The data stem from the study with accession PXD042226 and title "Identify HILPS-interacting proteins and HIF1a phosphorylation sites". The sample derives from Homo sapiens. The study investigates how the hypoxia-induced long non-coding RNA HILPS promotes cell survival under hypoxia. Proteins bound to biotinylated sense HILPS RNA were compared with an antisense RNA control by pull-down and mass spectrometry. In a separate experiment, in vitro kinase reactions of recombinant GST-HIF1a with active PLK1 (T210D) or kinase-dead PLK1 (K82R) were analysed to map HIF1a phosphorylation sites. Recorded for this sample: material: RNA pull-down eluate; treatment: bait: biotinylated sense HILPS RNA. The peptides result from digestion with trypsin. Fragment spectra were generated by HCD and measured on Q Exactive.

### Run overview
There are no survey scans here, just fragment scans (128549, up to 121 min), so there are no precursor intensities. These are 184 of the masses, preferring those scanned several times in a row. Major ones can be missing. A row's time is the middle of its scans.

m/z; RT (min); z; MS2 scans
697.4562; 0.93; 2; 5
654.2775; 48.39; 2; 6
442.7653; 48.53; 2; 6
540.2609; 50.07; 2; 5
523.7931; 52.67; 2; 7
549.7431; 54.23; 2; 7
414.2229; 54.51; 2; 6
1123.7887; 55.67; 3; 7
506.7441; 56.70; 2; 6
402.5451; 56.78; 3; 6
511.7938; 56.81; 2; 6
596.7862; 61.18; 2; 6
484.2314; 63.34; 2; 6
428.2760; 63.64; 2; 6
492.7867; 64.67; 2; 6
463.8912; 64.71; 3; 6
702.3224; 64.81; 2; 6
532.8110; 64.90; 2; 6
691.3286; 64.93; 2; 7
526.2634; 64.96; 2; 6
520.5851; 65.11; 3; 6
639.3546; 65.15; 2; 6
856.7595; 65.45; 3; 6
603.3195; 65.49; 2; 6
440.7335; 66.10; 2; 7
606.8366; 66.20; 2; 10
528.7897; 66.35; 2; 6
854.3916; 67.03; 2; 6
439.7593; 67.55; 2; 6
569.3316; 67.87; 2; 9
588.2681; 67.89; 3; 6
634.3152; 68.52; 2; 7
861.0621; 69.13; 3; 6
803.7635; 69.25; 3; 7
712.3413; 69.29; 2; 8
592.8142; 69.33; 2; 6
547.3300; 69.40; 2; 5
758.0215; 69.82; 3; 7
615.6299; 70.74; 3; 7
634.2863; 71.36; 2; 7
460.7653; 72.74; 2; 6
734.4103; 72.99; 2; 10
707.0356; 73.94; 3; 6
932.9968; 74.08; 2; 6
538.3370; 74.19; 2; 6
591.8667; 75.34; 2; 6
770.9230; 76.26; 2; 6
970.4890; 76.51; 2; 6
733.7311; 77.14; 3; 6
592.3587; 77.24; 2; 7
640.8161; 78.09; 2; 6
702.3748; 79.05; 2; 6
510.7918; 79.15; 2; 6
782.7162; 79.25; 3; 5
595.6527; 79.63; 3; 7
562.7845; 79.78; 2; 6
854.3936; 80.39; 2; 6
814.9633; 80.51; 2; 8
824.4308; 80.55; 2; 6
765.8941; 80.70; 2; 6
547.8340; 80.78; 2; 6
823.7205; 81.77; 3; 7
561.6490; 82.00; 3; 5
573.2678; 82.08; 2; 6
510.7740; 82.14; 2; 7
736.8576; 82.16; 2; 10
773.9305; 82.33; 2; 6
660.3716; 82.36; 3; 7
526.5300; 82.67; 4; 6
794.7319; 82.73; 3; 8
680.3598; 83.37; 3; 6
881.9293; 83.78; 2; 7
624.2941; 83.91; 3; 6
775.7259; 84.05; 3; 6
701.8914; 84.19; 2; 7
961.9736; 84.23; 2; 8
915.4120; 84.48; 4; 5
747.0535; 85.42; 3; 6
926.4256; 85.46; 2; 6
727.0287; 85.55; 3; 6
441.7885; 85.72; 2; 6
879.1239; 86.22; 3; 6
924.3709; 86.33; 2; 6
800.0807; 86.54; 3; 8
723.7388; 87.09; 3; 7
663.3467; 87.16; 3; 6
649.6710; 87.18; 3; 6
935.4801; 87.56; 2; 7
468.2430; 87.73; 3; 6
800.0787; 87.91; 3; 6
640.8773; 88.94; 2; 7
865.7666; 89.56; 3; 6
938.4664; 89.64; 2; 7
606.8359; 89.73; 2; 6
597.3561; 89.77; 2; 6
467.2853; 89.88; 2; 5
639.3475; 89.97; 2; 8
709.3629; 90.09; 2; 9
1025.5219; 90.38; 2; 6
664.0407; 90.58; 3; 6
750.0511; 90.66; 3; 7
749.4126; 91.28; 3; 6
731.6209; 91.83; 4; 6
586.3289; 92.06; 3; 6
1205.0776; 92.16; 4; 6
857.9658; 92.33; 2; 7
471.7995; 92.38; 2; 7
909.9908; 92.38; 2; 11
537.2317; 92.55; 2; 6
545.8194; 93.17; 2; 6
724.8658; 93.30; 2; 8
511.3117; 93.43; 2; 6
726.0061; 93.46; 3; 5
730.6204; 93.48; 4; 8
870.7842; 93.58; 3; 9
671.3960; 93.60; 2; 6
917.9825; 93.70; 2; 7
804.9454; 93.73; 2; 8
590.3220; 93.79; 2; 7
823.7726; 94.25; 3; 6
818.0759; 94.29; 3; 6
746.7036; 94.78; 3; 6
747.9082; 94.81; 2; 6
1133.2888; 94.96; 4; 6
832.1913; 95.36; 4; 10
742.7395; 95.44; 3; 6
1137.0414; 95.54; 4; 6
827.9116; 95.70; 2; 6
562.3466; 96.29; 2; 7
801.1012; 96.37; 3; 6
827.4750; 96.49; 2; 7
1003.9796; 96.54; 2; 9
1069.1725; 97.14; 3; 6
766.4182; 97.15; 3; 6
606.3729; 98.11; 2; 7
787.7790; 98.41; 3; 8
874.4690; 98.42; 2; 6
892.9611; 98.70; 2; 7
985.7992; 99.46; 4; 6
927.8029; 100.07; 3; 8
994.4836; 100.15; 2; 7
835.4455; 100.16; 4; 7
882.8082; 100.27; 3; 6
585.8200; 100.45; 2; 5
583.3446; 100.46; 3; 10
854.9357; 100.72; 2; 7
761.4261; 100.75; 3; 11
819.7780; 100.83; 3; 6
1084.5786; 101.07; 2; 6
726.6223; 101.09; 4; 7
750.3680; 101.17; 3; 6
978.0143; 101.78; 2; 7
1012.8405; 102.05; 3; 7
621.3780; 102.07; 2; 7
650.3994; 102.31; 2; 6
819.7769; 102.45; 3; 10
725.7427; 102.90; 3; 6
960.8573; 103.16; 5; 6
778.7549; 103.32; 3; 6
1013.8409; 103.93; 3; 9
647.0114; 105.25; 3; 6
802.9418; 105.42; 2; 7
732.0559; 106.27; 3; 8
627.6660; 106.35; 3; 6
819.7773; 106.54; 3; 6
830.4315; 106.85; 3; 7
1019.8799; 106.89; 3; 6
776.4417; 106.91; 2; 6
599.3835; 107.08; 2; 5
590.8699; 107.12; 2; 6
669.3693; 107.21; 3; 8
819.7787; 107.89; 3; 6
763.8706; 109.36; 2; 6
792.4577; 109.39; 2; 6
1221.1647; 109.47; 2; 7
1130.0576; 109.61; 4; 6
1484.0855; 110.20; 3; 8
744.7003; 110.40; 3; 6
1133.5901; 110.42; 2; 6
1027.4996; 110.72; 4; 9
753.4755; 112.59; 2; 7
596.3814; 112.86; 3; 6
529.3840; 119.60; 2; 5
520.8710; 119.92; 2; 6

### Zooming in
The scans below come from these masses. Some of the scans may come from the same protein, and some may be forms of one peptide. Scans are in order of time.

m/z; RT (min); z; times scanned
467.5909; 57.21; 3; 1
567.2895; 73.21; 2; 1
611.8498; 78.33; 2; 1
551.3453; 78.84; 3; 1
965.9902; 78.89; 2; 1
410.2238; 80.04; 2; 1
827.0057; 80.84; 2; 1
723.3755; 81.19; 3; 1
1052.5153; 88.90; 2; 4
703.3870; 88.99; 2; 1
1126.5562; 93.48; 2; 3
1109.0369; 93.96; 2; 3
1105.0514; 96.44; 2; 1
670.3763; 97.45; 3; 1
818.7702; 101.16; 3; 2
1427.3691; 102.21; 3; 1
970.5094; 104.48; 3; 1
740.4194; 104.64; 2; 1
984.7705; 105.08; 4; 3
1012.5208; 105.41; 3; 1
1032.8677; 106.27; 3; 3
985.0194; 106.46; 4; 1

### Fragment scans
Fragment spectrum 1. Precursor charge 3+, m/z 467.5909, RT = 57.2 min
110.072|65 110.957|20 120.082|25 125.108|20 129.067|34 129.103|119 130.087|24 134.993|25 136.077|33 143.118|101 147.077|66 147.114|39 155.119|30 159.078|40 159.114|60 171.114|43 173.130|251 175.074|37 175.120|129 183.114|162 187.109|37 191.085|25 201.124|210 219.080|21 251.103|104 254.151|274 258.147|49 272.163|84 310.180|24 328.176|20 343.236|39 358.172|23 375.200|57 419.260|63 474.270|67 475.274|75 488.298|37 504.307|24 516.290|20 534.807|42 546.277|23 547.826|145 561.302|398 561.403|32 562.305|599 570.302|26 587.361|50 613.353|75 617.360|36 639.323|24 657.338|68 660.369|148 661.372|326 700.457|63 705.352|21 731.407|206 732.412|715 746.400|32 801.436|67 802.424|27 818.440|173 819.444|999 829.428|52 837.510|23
Rank 1: SSMSGLHLVKQGR picked at isotope +1 0.90
Peak assignments: y10 2+ = 547.826, y1 = 175.120, y11 2+ = 613.353, a2 = 147.077, Imm-H = 110.072, y7 2+ = 419.260, y6 = 700.457, y5 = 587.361, y4 = 488.298, b2 = 175.074, y9 2+ = 504.307, y7 = 837.510

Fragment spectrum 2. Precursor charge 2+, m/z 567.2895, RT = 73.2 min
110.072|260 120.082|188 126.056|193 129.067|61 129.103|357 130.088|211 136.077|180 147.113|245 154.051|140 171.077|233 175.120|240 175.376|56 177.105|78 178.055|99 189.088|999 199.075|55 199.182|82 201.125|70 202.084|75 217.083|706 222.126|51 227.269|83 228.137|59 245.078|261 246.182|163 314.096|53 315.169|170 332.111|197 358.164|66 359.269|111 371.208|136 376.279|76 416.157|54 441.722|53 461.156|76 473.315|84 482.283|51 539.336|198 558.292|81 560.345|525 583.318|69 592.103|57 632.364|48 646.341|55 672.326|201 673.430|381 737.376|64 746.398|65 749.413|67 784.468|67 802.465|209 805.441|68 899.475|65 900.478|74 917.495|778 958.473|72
Rank 1: SEDEISNLVK 0.99
Peak assignments: a2 = 189.088, y8 = 917.495, b2 = 217.083, y5 = 560.345, y6 = 673.430, y1-H2O = 129.103, internal ED = 245.078, y1 = 147.113, y1-NH3 = 130.088, y7 = 802.465, b3 = 332.111, internal ISN = 315.169, y2 = 246.182, y3 = 359.269, y4 = 473.315, p-H2O 2+ = 558.292, b4 = 461.156, internal SN = 202.084, y8-NH3 = 900.478, internal IS = 201.125, y7-H2O = 784.468, internal DEI = 358.164, y8-H2O = 899.475, internal NL = 228.137, b2-H2O = 199.075, b3-H2O = 314.096

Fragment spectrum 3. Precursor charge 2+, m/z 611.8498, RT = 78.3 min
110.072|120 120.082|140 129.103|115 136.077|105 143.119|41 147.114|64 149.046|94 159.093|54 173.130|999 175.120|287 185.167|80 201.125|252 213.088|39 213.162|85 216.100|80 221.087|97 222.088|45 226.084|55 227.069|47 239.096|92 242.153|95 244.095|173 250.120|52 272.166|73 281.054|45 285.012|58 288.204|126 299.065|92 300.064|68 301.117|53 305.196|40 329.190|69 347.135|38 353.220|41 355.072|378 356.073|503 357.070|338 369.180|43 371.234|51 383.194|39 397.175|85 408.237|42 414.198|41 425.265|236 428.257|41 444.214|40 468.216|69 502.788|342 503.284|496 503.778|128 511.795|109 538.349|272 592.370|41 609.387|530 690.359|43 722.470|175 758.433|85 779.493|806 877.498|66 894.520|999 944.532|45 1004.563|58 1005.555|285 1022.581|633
Rank 1: SLQDGLALHIR 0.99
Peak assignments: y8 = 894.520, a2 = 173.130, y7 = 779.493, y9 = 1022.581, y5 = 609.387, y9-NH3 2+ = 503.284, y9-H2O 2+ = 502.788, y1 = 175.120, y9-NH3 = 1005.555, y4 = 538.349, b2 = 201.125, y3 = 425.265, y6 = 722.470, internal QD = 244.095, y2 = 288.204, Imm-H = 110.072, y9 2+ = 511.795, internal LQ = 242.153, internal QD-CO = 216.100, y8-NH3 = 877.498, y9-H2O = 1004.563, internal QDG = 301.117, y3-NH3 = 408.237, internal LQDG = 414.198, b4 = 444.214, y5 2+ = 305.196

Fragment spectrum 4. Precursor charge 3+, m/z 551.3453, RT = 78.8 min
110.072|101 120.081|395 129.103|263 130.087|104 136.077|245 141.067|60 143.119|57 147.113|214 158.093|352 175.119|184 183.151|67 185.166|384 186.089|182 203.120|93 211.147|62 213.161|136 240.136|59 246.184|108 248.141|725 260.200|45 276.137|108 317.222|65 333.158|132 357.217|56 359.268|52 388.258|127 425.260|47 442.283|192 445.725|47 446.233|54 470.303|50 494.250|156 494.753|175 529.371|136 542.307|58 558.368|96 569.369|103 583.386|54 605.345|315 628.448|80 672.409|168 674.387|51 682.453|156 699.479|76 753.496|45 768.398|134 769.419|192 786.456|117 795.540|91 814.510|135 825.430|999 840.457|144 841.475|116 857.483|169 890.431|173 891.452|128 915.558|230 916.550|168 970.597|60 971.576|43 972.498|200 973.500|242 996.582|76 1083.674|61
Rank 1: VIEKVLIANNGIAAVK 0.99
Peak assignments: a2 = 185.166, y1-H2O = 129.103, y1 = 147.113, y8-NH3 = 769.419, y9 = 857.483, y7 = 672.409, b6 = 682.453, y9-NH3 = 840.457, b2 = 213.161, y4 = 388.258, y8 = 786.456, y2 = 246.184, y1-NH3 = 130.087, b5 = 569.369, y6 = 558.368, b7 = 795.540, y3 = 317.222, y11 = 1083.674, internal EKV = 357.217, b4 = 470.303
Probable second peptide in the scan: NATDAVGIVLK, charge 2, m/z 550.82; its peaks: b2 = 186.089, y2 = 260.200, y3 = 359.268, y5 = 529.371, y6 = 628.448, y7 = 699.479, y8 = 814.510, y9 = 915.558

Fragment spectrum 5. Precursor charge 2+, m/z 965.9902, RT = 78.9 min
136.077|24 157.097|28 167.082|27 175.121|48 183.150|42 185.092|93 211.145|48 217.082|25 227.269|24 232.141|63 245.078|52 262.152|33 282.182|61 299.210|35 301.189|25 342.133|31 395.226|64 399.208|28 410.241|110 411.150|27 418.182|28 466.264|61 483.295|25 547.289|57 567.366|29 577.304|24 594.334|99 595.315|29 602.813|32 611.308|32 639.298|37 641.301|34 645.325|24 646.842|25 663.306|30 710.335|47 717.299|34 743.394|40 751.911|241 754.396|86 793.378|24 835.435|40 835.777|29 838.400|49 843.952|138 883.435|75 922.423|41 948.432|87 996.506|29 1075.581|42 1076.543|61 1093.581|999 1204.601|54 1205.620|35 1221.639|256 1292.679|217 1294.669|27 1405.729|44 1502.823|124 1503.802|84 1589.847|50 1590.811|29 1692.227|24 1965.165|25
Rank 1: DEPSPLAQPLELNQHSR 0.99
Peak assignments: y9 = 1093.581, y10 = 1221.639, y13 2+ = 751.911, y11 = 1292.679, y15 2+ = 843.952, y13 = 1502.823, internal PLAQ = 410.241, internal PS = 185.092, y6 = 754.396, y7 = 883.435, internal PLA = 282.182, internal PSPLA = 466.264, y9-NH3 = 1076.543, y9 2+ = 547.289, y10-NH3 = 1204.601, b2 = 245.078, y14 = 1589.847, b8 = 838.400, y1 = 175.121, internal PL = 211.145, b7 = 710.335, y12 = 1405.729, y9-H2O = 1075.581, internal PL-CO = 183.150, y13-NH3 2+ = 743.394, y15-NH3 2+ = 835.435, b6 = 639.298, y5 = 641.301, y2 = 262.152, y10-NH3 2+ = 602.813, a6 = 611.308, b3 = 342.133, y8 = 996.506, internal PS-CO = 157.097, y3 = 399.208, b4-H2O = 411.150, internal PS-H2O = 167.082, y11 2+ = 646.842, a2 = 217.082

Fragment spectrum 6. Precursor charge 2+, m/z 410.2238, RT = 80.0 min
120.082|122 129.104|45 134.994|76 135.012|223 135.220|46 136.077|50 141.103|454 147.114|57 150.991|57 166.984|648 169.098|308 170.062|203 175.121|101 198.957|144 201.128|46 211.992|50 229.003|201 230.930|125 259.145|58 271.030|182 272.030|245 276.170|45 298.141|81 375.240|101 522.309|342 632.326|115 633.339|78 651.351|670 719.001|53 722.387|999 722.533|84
Rank 1: PAEFVTR 0.99
Peak assignments: y6 = 722.387, y5 = 651.351, a2 = 141.103, y4 = 522.309, b2 = 169.098, Imm-F = 120.082, y1 = 175.121, y3 = 375.240, b3 = 298.141, y5-H2O = 633.339, y2-NH3 = 259.145, y2 = 276.170

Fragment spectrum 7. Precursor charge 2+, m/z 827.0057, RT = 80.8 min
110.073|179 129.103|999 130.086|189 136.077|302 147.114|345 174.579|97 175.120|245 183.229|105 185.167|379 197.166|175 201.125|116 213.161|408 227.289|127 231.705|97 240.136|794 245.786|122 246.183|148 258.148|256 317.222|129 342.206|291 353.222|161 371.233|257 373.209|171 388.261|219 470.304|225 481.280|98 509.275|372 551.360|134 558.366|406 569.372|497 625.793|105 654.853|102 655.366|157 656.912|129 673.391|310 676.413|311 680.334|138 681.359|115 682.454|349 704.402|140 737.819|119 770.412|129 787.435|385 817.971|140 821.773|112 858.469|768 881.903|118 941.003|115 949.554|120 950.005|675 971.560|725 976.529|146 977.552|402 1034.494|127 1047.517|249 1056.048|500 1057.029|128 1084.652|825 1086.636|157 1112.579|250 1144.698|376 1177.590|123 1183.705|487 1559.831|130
Against scan 4, the neutral mass is about 0.98 Da heavier. Recurring here: that scan's b4, b5, b6, y1, y2, y3, y4 and y6. Moved by the same mass: scan 4's y7 to 673.391, y8 to 787.435, y9 to 858.469, y11 to 1084.652.
Rank 1: VIEKVLIANN[Deamidated]GIAAVK 0.99
Peak assignments: y1-H2O = 129.103, y11 = 1084.652, internal EK-H2O = 240.136, y9 = 858.469, y10 = 971.560, b5 = 569.372, y12 = 1183.705, b2 = 213.161, y6 = 558.366, y8 = 787.435, a2 = 185.167, b6 = 682.454, y1 = 147.114, y7 = 673.391, b3 = 342.206, y4-NH3 = 371.233, internal EK = 258.148, b4 = 470.304, y4 = 388.261, y1-NH3 = 130.086, y2 = 246.183, b5-H2O = 551.360, y3 = 317.222, y8-NH3 = 770.412

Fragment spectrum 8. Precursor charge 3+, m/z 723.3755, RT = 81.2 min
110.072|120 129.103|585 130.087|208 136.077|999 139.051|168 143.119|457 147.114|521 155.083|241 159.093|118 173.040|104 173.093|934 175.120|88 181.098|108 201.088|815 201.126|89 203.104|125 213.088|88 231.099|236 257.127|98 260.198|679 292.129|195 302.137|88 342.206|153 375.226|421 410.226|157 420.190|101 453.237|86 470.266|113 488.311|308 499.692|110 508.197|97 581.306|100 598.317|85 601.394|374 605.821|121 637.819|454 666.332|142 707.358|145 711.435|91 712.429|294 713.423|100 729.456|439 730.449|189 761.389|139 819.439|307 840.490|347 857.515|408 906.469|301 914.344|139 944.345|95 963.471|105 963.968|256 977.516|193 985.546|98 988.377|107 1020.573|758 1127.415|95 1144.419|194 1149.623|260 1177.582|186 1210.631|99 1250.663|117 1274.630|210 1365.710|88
Rank 1: KIDSQ[Deamidated]RDFTVASPAEFVTR 0.60; else KIDSQRDFTVASPAEFVTR picked at isotope +1 0.10
Deamidation and a 13C precursor both add about 1 Da.
Peak assignments for the first candidate: y7 = 819.439, y8 = 906.469, y17 2+ = 963.968, y9 = 977.516, y7 2+ = 410.226, b12-H2O 2+ = 666.332, y1 = 175.120

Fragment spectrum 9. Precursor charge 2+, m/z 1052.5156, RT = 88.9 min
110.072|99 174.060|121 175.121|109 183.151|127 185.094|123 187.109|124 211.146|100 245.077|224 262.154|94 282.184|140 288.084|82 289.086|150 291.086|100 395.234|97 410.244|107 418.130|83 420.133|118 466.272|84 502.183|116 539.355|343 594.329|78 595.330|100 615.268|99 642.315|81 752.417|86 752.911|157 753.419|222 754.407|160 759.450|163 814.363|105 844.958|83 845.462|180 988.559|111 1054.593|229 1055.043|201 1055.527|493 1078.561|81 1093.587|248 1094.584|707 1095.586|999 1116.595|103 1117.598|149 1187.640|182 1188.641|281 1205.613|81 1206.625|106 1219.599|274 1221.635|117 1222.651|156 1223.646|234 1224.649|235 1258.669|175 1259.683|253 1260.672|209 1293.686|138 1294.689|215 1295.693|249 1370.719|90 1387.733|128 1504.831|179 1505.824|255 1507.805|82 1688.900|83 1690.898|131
Against scan 5, the neutral mass is about 173.05 Da heavier. Recurring here: that scan's y1, y2, y6, y9 and y10. Moved by the same mass: that scan's b2 to 418.130 (b3 here).
Rank 1: [Acetyl]-MDEPSPLAQPLELNQHSR 0.90
Peak assignments: y9 = 1093.587, y6 = 754.407, b2 = 289.086, y12-H2O = 1387.733, b1 = 174.060, y10 = 1221.635, y1 = 175.121, Imm-H = 110.072, y2 = 262.154, b3 = 418.130

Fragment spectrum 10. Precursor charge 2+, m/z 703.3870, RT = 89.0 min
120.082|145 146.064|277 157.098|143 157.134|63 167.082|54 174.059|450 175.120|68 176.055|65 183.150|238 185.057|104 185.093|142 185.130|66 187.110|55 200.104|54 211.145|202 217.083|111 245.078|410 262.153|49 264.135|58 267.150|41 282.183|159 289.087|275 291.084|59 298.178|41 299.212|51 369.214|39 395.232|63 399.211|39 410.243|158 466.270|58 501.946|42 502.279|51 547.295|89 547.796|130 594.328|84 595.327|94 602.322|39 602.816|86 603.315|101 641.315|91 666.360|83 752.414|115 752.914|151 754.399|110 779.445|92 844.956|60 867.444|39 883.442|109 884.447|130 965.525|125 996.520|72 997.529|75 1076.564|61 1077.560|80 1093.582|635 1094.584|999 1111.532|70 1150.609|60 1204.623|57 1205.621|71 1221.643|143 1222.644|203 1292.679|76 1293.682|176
Compared with scan 5, this peptide measures about 525.21 Da lighter. Shared peaks include scan 5's y5, y6, y7, y8, y9, y9 2+, y10 and y11. Moved by the same mass: that scan's b7 to 185.130 (b2 here).
Rank 1: LAQPLELNQHSR 0.99
Peak assignments: y9 = 1093.582, y10 13C = 1222.644, b4 = 410.243, y10 = 1221.643, y6 = 754.399, y7 = 883.442, y10-NH3 2+ 13C = 603.315, y5 = 641.315, y9 2+ = 547.295, y10-NH3 2+ = 602.816, y9-NH3 13C = 1077.560, y11 = 1292.679, y8 13C = 997.529, y8 = 996.520, y10-NH3 13C = 1205.621, y1 = 175.120, b2 = 185.130, a2 = 157.134, y9-NH3 = 1076.564, y10-NH3 = 1204.623, y2 = 262.153, y3 = 399.211, y10-H2O 2+ = 602.322

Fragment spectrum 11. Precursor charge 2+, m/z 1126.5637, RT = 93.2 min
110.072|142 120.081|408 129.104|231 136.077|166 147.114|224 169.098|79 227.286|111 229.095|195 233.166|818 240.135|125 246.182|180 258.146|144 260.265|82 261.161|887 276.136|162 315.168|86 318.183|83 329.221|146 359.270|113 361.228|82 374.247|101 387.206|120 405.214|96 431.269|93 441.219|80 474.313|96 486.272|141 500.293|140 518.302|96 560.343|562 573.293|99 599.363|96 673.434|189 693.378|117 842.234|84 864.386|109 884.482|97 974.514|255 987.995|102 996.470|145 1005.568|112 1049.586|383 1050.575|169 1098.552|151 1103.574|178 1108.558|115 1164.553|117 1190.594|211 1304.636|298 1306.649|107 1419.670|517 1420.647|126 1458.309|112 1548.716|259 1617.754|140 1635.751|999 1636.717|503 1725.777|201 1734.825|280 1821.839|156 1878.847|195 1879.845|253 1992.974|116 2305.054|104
Rank 1: FIIGSVSEDNSEDE[Carbamidomethyl]ISNLVK 0.45; else FIIGSVSEDNSED[Carbamidomethyl]EISNLVK 0.25
The fragments leave the site open.
Peak assignments for the first candidate: y14 = 1635.751, b2 = 261.161, a2 = 233.166, y5 = 560.343, y12 = 1419.670, Imm-F = 120.081, y11 = 1304.636, y15 = 1734.825, y13 = 1548.716, y8 = 974.514, y17 13C = 1879.845, y1-H2O = 129.104, y1 = 147.114, y10 = 1190.594, y17 = 1878.847, y6 = 673.434, y2 = 246.182, y9 = 1103.574, y16 = 1821.839, y18 2+ = 996.470, internal IGS = 258.146, b5-H2O = 500.293, y14-H2O = 1617.754, internal IGS-H2O = 240.135, y3 = 359.270, b3 = 374.247, b5 = 518.302, b6-H2O = 599.363, b4 = 431.269, internal ISN = 315.168

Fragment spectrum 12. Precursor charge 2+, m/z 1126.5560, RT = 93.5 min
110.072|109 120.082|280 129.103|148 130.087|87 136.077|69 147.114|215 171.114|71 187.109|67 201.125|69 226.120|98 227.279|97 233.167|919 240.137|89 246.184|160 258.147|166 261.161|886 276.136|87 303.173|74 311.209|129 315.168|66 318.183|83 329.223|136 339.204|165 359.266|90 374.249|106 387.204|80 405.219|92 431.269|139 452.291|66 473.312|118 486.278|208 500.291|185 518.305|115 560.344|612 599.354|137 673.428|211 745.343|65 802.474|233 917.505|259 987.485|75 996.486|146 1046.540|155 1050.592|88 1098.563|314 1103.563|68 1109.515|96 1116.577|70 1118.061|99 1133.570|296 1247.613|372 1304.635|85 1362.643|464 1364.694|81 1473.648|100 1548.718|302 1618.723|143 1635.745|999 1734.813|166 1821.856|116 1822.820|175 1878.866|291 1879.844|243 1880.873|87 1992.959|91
Against scan 2, the neutral mass is about 1118.53 Da heavier. Recurring here: that scan's y1, y2, y3, y4, y5, y6, y7 and y8.
Rank 1: FIIGSVSE[Carbamidomethyl]DNSEDEISNLVK 0.85
Peak assignments: y14 = 1635.745, a2 = 233.167, b2 = 261.161, y5 = 560.344, y12 = 1362.643, y11 = 1247.613, y13 = 1548.718, y10 = 1133.570, y17 = 1878.866, Imm-F = 120.082, y8 = 917.505, y7 = 802.474, y1 = 147.114, y6 = 673.428, b5-H2O = 500.291, internal IGS = 258.147, y15 = 1734.813, y2 = 246.184, y9 = 1046.540, y1-H2O = 129.103, y18 2+ = 996.486, y14-NH3 = 1618.723, b4 = 431.269, b6-H2O = 599.354, y4 = 473.312, y16 = 1821.856, b5 = 518.305, b3 = 374.249, p-NH3 2+ = 1118.061, y3 = 359.266, internal IGS-H2O = 240.137, y1-NH3 = 130.087, b9-H2O = 987.485, internal IG = 171.114, internal IS = 201.125, internal SV = 187.109, internal ISN = 315.168

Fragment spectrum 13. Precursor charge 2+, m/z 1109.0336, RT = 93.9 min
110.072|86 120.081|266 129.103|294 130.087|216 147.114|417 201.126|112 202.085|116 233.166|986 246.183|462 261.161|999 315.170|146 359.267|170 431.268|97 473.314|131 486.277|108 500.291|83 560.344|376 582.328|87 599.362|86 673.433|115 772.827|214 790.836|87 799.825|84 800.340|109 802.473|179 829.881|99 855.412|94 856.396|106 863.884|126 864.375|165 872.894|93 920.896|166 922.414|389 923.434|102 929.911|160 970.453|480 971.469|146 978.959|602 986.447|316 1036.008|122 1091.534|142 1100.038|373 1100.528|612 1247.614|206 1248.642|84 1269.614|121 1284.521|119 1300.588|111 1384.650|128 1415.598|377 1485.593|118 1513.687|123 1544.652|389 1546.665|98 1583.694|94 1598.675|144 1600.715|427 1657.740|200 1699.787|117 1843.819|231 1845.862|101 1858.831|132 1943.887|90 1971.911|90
Compared with scan 12, the neutral mass is about 35.04 Da lighter. Recurring here: scan 12's y1, y2, y3, y4, y5, y6, y7 and y11. Moved by the same mass, divided by the ion's charge: scan 12's y13 to 1513.687, y14 to 1600.715, y15 to 1699.787, y17 to 1843.819, y18 2+ to 978.959.
Rank 1: FIIGSVSEDNSEDEISNLVK + a sodium ion in place of a proton (+21.982 Da) (site open) 0.90
Peak assignments: b2 = 261.161, a2 = 233.166, p-NH3 2+ = 1100.528, y18 2+ = 978.959, b9 = 970.453, y2 = 246.183, y14 = 1600.715, y1 = 147.114, y17 2+ = 922.414, b14 = 1544.652, b13 = 1415.598, y5 = 560.344, p-H2O 2+ = 1100.038, y1-H2O = 129.103, Imm-F = 120.081, y17 = 1843.819, y1-NH3 = 130.087, y11 = 1247.614, b15 = 1657.740, y7 = 802.473, y3 = 359.267, internal ISN = 315.170, b17 = 1858.831, y4 = 473.314, y13 = 1513.687, y15 = 1699.787, internal NS = 202.085, y6 = 673.433, internal IS = 201.126, b12 = 1300.588, b4 = 431.268, b8 = 855.412, y14-NH3 = 1583.694, b18 = 1971.911, a18 = 1943.887, b6-H2O = 599.362, b5-H2O = 500.291

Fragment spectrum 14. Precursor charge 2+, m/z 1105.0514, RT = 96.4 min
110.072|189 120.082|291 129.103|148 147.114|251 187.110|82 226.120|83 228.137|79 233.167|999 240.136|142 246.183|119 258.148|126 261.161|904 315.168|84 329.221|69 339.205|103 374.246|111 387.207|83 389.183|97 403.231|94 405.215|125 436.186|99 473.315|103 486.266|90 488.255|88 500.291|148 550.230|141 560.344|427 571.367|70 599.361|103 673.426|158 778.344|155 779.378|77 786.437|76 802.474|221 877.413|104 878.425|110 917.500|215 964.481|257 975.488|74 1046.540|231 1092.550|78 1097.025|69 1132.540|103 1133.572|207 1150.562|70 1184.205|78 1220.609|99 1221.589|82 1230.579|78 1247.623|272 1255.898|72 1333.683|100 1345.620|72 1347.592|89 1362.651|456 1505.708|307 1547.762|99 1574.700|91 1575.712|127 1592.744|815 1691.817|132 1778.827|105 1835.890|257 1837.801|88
Against scan 12, this peptide measures about 43.01 Da lighter. Recurring here: that scan's y5, y6, y7, y8, y9, y10, y11 and y12. Moved by the same mass: scan 12's y13 to 1505.708, y14 to 1592.744, y15 to 1691.817, y16 to 1778.827, y17 to 1835.890.
Rank 1: FIIGSVSE[Methyl]DNSEDEISNLVK 0.90
Peak assignments: a2 = 233.167, b2 = 261.161, y14 = 1592.744, y12 = 1362.651, y5 = 560.344, y13 = 1505.708, Imm-F = 120.082, y11 = 1247.623, y17 = 1835.890, y1 = 147.114, y9 = 1046.540, y7 = 802.474, y8 = 917.500, y10 = 1133.572, y6 = 673.426, y1-H2O = 129.103, b5-H2O = 500.291, internal IGS-H2O = 240.136, y15 = 1691.817, y14-NH3 = 1575.712, internal IGS = 258.148, y2 = 246.183, b3 = 374.246, y16 = 1778.827, y4 = 473.315, b6-H2O = 599.361, internal ISN = 315.168, internal SV = 187.110, internal NL = 228.137, y11-NH3 = 1230.579, y12-NH3 = 1345.620

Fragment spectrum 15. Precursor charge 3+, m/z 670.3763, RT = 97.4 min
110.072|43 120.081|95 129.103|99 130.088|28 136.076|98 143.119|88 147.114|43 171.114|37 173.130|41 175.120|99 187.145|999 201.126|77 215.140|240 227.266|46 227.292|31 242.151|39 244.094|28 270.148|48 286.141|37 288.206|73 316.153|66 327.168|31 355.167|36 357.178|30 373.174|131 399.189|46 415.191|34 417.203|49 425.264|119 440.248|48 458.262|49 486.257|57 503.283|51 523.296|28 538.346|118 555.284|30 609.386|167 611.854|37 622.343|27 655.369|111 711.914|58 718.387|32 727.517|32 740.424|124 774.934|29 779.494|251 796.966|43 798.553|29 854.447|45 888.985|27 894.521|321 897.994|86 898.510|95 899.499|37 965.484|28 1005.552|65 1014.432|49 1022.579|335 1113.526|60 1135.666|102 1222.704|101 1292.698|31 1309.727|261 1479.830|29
Against scan 3, this peptide measures about 786.42 Da heavier. The peaks in common include that scan's y1, y2, y3, y4, y5, y7, y8 and y9.
Rank 1: TLSDLGISSLQDGLALHIR 0.99
Peak assignments: a2 = 187.145, y9 = 1022.579, y8 = 894.521, y12 = 1309.727, y7 = 779.494, b2 = 215.140, y5 = 609.386, internal SDLG = 373.174, y14 2+ = 740.424, y3 = 425.264, y4 = 538.346, y12 2+ = 655.369, y10 = 1135.666, y11 = 1222.704, y1 = 175.120, internal LG-CO = 143.119, y17 2+ = 897.994, internal LS = 201.126, y2 = 288.206, internal LSD = 316.153, y9-NH3 = 1005.552, y13 2+ = 711.914, y9-NH3 2+ = 503.283, b4 = 417.203, b4-H2O = 399.189, y15 2+ = 796.966, Imm-H = 110.072, internal LS-CO = 173.130, internal LQ = 242.151, internal LG = 171.114, internal DLG = 286.141, y11 2+ = 611.854, y12-NH3 = 1292.698, internal LQD = 357.178, y14 = 1479.830, internal QD = 244.094, y17-H2O 2+ = 888.985

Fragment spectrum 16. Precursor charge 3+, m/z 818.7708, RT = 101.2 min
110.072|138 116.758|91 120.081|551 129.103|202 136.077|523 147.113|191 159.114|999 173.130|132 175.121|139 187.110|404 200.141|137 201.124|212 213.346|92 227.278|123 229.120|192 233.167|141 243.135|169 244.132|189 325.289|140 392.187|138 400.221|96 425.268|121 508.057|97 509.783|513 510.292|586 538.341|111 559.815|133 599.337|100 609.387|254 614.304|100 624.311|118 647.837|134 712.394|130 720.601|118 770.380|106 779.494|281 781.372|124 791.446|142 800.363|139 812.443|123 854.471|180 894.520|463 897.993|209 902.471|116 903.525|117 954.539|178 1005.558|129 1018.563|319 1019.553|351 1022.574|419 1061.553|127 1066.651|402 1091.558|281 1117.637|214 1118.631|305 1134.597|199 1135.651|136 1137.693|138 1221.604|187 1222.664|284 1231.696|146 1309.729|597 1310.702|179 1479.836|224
Against scan 15, the neutral mass is about 445.18 Da heavier. The peaks in common include scan 15's y5, y7, y8, y9, y10, y12, y14 and y17 2+.
Rank 1: SVGSDTLSDLGISSLQDGLALHIR 0.99
Peak assignments: a2 = 159.114, y12 = 1309.729, y8 = 894.520, y9 = 1022.574, b2 = 187.110, y10-NH3 = 1118.631, y7 = 779.494, y5 = 609.387, y14 = 1479.836, y10-H2O = 1117.637, internal LS = 201.124, y17 2+ = 897.993, y22 2+ = 1134.597, internal DL = 229.120, b3 = 244.132, y16 2+ = 854.471, y18 2+ = 954.539, y1 = 175.121, Imm-H = 110.072, y10 = 1135.651, y10-NH3 2+ = 559.815, internal LS-CO = 173.130, y9-NH3 = 1005.558, y3 = 425.268, y4 = 538.341

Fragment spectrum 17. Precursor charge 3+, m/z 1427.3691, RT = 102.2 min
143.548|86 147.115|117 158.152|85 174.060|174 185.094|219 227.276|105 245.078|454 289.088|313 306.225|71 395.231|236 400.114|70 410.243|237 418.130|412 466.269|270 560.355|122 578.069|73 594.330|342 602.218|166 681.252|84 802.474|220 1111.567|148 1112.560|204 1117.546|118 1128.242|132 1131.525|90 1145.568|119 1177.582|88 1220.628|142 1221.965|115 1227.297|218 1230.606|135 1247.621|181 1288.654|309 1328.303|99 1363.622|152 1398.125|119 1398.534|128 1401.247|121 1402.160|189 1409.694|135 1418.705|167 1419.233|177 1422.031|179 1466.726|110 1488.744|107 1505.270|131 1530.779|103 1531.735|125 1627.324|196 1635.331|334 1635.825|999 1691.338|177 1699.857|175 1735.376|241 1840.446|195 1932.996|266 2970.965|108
Rank 1: [Acetyl]-MDEPSPLAQPLELNQHSRFIIGSVSEDNSEDEISNLVK 0.40
Peak assignments: y29 2+ 13C = 1635.825, b3 = 418.130, internal PSPLAQ = 594.330, y29 2+ = 1635.331, b2 = 289.088, internal PSPLA = 466.269, internal PLAQ = 410.243, internal PSPL = 395.231, y7 = 802.474, y11 = 1247.621, b1 = 174.060, b5 = 602.218, y11-NH3 = 1230.606, y1 = 147.115

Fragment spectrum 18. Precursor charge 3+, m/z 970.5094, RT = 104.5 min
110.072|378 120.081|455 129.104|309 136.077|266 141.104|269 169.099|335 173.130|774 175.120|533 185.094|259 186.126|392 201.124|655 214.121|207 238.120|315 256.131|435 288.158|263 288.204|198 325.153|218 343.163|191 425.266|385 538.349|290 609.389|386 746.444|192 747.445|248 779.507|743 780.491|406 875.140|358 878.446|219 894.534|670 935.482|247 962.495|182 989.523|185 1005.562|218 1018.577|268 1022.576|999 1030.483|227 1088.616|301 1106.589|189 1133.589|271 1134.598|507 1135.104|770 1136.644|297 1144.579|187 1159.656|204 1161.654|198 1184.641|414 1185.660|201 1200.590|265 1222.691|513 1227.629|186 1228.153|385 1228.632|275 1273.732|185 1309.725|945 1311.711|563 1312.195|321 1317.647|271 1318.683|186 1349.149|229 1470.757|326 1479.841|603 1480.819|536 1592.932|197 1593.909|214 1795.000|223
Relative to scan 16, this peptide measures about 455.22 Da heavier. The peaks in common include scan 16's y4, y5, y7, y8, y9, y12, y14 and y22 2+.
Rank 1: SLSPASVGSDTLSDLGISSLQDGLALHIR 0.90
Peak assignments: y9 = 1022.576, y12 = 1309.725, a2 = 173.130, y22 2+ 13C = 1135.104, y7 = 779.507, y8 = 894.534, b2 = 201.124, y14 = 1479.841, y26 2+ = 1311.711, y1 = 175.120, y11 = 1222.691, y22 2+ = 1134.598, internal SPA = 256.131, y5 = 609.389, y3 = 425.266, Imm-H = 110.072, internal SPA-H2O = 238.120, y4 = 538.349, b14 = 1317.647, b3 = 288.158, y17 = 1795.000, y9-NH3 = 1005.562, y2 = 288.204, y15 = 1592.932, internal SPAS = 343.163, y24 2+ = 1227.629

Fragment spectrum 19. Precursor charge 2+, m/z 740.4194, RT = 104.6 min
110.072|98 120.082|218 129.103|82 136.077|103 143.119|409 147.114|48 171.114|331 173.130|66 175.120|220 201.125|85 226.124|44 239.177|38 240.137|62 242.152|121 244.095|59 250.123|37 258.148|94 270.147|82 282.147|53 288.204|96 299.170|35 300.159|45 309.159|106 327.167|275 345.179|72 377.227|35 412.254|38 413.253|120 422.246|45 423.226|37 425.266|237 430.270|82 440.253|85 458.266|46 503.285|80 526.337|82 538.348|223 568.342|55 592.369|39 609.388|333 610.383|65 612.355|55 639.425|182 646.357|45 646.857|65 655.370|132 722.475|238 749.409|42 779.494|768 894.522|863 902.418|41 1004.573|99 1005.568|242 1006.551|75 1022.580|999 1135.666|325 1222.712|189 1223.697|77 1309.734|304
Relative to scan 3, the neutral mass is about 257.14 Da heavier. Shared peaks include scan 3's y2, y3, y4, y5, y6, y7, y8 and y9. Moved by the same mass: that scan's b2 to 458.266 (b5 here).
Rank 1: GISSLQDGLALHIR 0.99
Peak assignments: y9 = 1022.580, y8 = 894.522, y7 = 779.494, a2 = 143.119, y5 = 609.388, b2 = 171.114, y10 = 1135.666, y12 = 1309.734, b4-H2O = 327.167, y9-NH3 = 1005.568, y6 = 722.475, y3 = 425.266, y4 = 538.348, y1 = 175.120, y11 = 1222.712, y12 2+ = 655.370, internal LQ = 242.152, y9-H2O = 1004.573, Imm-H = 110.072, y2 = 288.204, b3 = 258.148, b5-H2O = 440.253, internal IS = 201.125, a5 = 430.270, y9-NH3 2+ = 503.285, b4 = 345.179, internal IS-CO = 173.130, y12-NH3 2+ = 646.857, b3-H2O = 240.137, internal QD = 244.095, y10 2+ = 568.342, b5 = 458.266, y12-H2O 2+ = 646.357, y5-NH3 = 592.369

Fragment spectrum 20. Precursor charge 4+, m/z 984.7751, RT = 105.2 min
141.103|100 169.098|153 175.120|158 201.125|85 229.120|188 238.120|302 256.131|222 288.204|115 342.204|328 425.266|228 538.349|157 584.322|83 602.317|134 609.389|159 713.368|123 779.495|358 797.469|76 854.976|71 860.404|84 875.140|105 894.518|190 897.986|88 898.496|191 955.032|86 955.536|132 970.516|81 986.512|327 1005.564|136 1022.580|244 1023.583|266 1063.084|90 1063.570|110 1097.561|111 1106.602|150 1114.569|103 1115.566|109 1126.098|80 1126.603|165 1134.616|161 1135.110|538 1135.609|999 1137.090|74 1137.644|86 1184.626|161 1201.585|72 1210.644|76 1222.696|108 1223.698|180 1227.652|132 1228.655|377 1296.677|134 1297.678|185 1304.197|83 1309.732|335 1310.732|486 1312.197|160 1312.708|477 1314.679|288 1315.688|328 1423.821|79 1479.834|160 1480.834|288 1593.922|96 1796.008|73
Against scan 18, the neutral mass is about 1026.56 Da heavier. The peaks in common include that scan's y4, y5, y7, y8, y9, y11, y12 and y14.
Rank 1: LDLLEEKEGSLSPASVGSDTLSDLGISSLQDGLALHIR 0.99
Peak assignments: y12 13C = 1310.732, y7 = 779.495, y12 = 1309.732, b3 = 342.204, b12 13C = 1315.688, internal SPA-H2O = 238.120, b12 = 1314.679, y9 13C = 1023.583, y9 = 1022.580, y3 = 425.266, internal SPA = 256.131, y8 = 894.518, b2 = 229.120, b12-H2O 13C = 1297.678, y22-NH3 2+ 13C = 1126.603, y14 = 1479.834, y5 = 609.389, y1 = 175.120, y4 = 538.349, y9-NH3 = 1005.564, b12-H2O = 1296.677, b11 = 1227.652, b6 = 713.368, y2 = 288.204, b10 13C = 1115.566, y11 = 1222.696, b10 = 1114.569, y17 2+ = 897.986, a2 = 201.125, b8 = 970.516, y22-NH3 2+ = 1126.098

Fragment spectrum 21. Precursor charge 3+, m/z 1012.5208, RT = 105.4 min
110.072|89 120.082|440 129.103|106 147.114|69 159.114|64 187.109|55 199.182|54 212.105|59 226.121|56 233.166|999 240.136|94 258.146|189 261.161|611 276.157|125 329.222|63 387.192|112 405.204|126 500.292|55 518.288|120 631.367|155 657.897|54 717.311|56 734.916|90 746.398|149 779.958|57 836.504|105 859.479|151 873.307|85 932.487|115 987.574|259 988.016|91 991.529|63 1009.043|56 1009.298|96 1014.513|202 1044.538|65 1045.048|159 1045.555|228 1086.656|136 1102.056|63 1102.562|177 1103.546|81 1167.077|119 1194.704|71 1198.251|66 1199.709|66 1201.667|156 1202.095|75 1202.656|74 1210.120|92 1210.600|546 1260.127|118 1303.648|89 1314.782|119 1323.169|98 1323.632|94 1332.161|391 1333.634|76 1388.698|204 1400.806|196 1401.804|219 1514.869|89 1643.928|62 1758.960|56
Rank 1: FIIGSVSEDNSEDEISNLVKLDLLEEK 0.99
Peak assignments: a2 = 233.166, b2 = 261.161, Imm-F = 120.082, y8 = 987.574, y18 2+ 13C2 = 1045.555, y12 13C = 1401.804, y12 = 1400.806, y2-H2O = 258.146, y18 2+ 13C = 1045.048, y5 = 631.367, y7 = 859.479, y6 = 746.398, y9 = 1086.656, y3 = 405.204, y2 = 276.157, y3-H2O = 387.192, y1-H2O = 129.103, y1 = 147.114, y10 = 1199.709, y18 2+ = 1044.538, internal SV-CO = 159.114, y19 2+ = 1102.056, internal SV = 187.109, b5-H2O = 500.292

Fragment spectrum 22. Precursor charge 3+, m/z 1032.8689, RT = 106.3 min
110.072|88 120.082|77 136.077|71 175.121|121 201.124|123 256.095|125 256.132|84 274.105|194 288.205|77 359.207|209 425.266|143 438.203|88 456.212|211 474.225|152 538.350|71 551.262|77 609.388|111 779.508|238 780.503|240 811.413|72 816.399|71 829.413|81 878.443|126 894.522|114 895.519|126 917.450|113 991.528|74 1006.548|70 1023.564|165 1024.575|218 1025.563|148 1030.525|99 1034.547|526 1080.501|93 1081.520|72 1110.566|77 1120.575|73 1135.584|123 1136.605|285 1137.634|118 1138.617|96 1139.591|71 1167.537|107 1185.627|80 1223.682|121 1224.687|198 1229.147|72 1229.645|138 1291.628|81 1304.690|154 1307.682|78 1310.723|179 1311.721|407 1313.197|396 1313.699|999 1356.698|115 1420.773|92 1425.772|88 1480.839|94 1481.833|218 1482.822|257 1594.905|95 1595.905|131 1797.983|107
Compared with scan 18, the neutral mass is about 187.08 Da heavier. The peaks in common include that scan's y1, y2, y3, y4, y5 and y8.
Rank 1: EGSLSPASVGSDTLSDLGISSLQ[Deamidated]DGLALHIR 0.85
Peak assignments: b5-H2O = 456.212, b3 = 274.105, y12 = 1310.723, y9 = 1023.564, b5 = 474.225, y3 = 425.266, y8 13C = 895.519, b3-H2O = 256.095, y11 = 1223.682, y1 = 175.121, y8 = 894.522, y5 = 609.388, y14 = 1480.839, Imm-H = 110.072, internal SPA = 256.132, y2 = 288.205, y4 = 538.350, y9-NH3 = 1006.548

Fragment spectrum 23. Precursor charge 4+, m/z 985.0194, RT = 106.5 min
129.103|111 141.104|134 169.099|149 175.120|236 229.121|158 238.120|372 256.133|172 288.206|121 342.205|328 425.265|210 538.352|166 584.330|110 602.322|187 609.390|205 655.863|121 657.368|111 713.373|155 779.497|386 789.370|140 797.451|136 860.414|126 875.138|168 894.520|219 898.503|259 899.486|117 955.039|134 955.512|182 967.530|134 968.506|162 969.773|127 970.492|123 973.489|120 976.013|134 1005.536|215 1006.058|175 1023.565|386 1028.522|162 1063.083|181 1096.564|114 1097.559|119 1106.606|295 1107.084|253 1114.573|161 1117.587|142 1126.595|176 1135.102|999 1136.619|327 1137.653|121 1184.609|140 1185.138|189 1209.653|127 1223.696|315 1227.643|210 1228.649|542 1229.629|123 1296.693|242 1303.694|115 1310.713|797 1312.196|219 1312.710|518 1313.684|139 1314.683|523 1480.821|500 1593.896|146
Compared with scan 20, the neutral mass is about 0.98 Da heavier. The peaks in common include that scan's b12, y1, y2, y3, y4, y5, y7 and y8. Moved by the same mass: that scan's y9 to 1023.565, y11 to 1223.696, y12 to 1310.713, y14 to 1480.821.
Rank 1: LDLLEEKEGSLSPASVGSDTLSDLGISSLQ[Deamidated]DGLALHIR 0.99
Peak assignments: y22 2+ = 1135.102, y12 = 1310.713, b12 = 1314.683, y14 = 1480.821, y9 = 1023.565, y7 = 779.497, internal SPA-H2O = 238.120, b3 = 342.205, y11 = 1223.696, y17 2+ = 898.503, b12-H2O = 1296.693, y1 = 175.120, y8 = 894.520, y26 2+ = 1312.196, y19 2+ = 1005.536, y3 = 425.265, b11 = 1227.643, y5 = 609.390, y20 2+ = 1063.083, y22-NH3 2+ = 1126.595, internal SPA = 256.133, y26 3+ = 875.138, y4 = 538.352, b10 = 1114.573, b2 = 229.121, b6 = 713.373, internal PA = 169.099, y15 = 1593.896, y23 2+ = 1184.609, y15 2+ = 797.451, internal PA-CO = 141.104, y18 2+ = 955.039, b11-H2O = 1209.653, b8 = 970.492, y12 2+ = 655.863, y2 = 288.206, y21-H2O 2+ = 1097.559, y26-NH3 2+ = 1303.694, b10-H2O = 1096.564, b5 = 584.330

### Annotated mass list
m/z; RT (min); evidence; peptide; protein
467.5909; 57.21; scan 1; SSMSGLHLVKQGR picked at isotope +1; ACACA
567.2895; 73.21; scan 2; SEDEISNLVK; ACACA
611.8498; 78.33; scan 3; SLQDGLALHIR; ACACA
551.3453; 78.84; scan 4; VIEKVLIANNGIAAVK; ACACA (or a close relative)
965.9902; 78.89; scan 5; DEPSPLAQPLELNQHSR; ACACA
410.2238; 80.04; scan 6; PAEFVTR; ACACA (or a close relative)
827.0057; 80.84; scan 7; VIEKVLIANN[Deamidated]GIAAVK; ACACA (or a close relative)
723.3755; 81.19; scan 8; KIDSQ[Deamidated]RDFTVASPAEFVTR (uncertain); ACACA, if the peptide is right
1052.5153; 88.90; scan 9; [Acetyl]-MDEPSPLAQPLELNQHSR; ACACA
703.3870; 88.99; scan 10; LAQPLELNQHSR; ACACA
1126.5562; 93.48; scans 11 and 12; FIIGSVSE[Carbamidomethyl]DNSEDEISNLVK; ACACA
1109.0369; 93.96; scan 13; FIIGSVSEDNSEDEISNLVK + a sodium ion in place of a proton (+21.982 Da) (site open); ACACA
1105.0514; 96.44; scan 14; FIIGSVSE[Methyl]DNSEDEISNLVK; ACACA
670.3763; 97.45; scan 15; TLSDLGISSLQDGLALHIR; ACACA
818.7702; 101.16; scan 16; SVGSDTLSDLGISSLQDGLALHIR; ACACA
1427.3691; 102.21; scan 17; [Acetyl]-MDEPSPLAQPLELNQHSRFIIGSVSEDNSEDEISNLVK (only a guess); ACACA, if the peptide is right
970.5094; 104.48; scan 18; SLSPASVGSDTLSDLGISSLQDGLALHIR; ACACA
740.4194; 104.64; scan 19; GISSLQDGLALHIR; ACACA
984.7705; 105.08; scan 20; LDLLEEKEGSLSPASVGSDTLSDLGISSLQDGLALHIR; ACACA
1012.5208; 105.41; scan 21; FIIGSVSEDNSEDEISNLVKLDLLEEK; ACACA
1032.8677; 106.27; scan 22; EGSLSPASVGSDTLSDLGISSLQ[Deamidated]DGLALHIR; ACACA
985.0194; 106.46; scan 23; LDLLEEKEGSLSPASVGSDTLSDLGISSLQ[Deamidated]DGLALHIR; ACACA

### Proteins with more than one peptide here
- Scans 1, 2, 3, 4, 5, 6, 7, 9, 10, 12, 13, 14, 15, 16, 18, 19, 20, 21, 22 and 23: 16 peptides of Acetyl-CoA carboxylase 1 (ACACA, Q13085). These scans cover residues 1-89, 105-111 and 117-132 of its 2346 residues. 2 of the peptides could also come from a close relative. Scans 8, 11 and 17 may belong here too.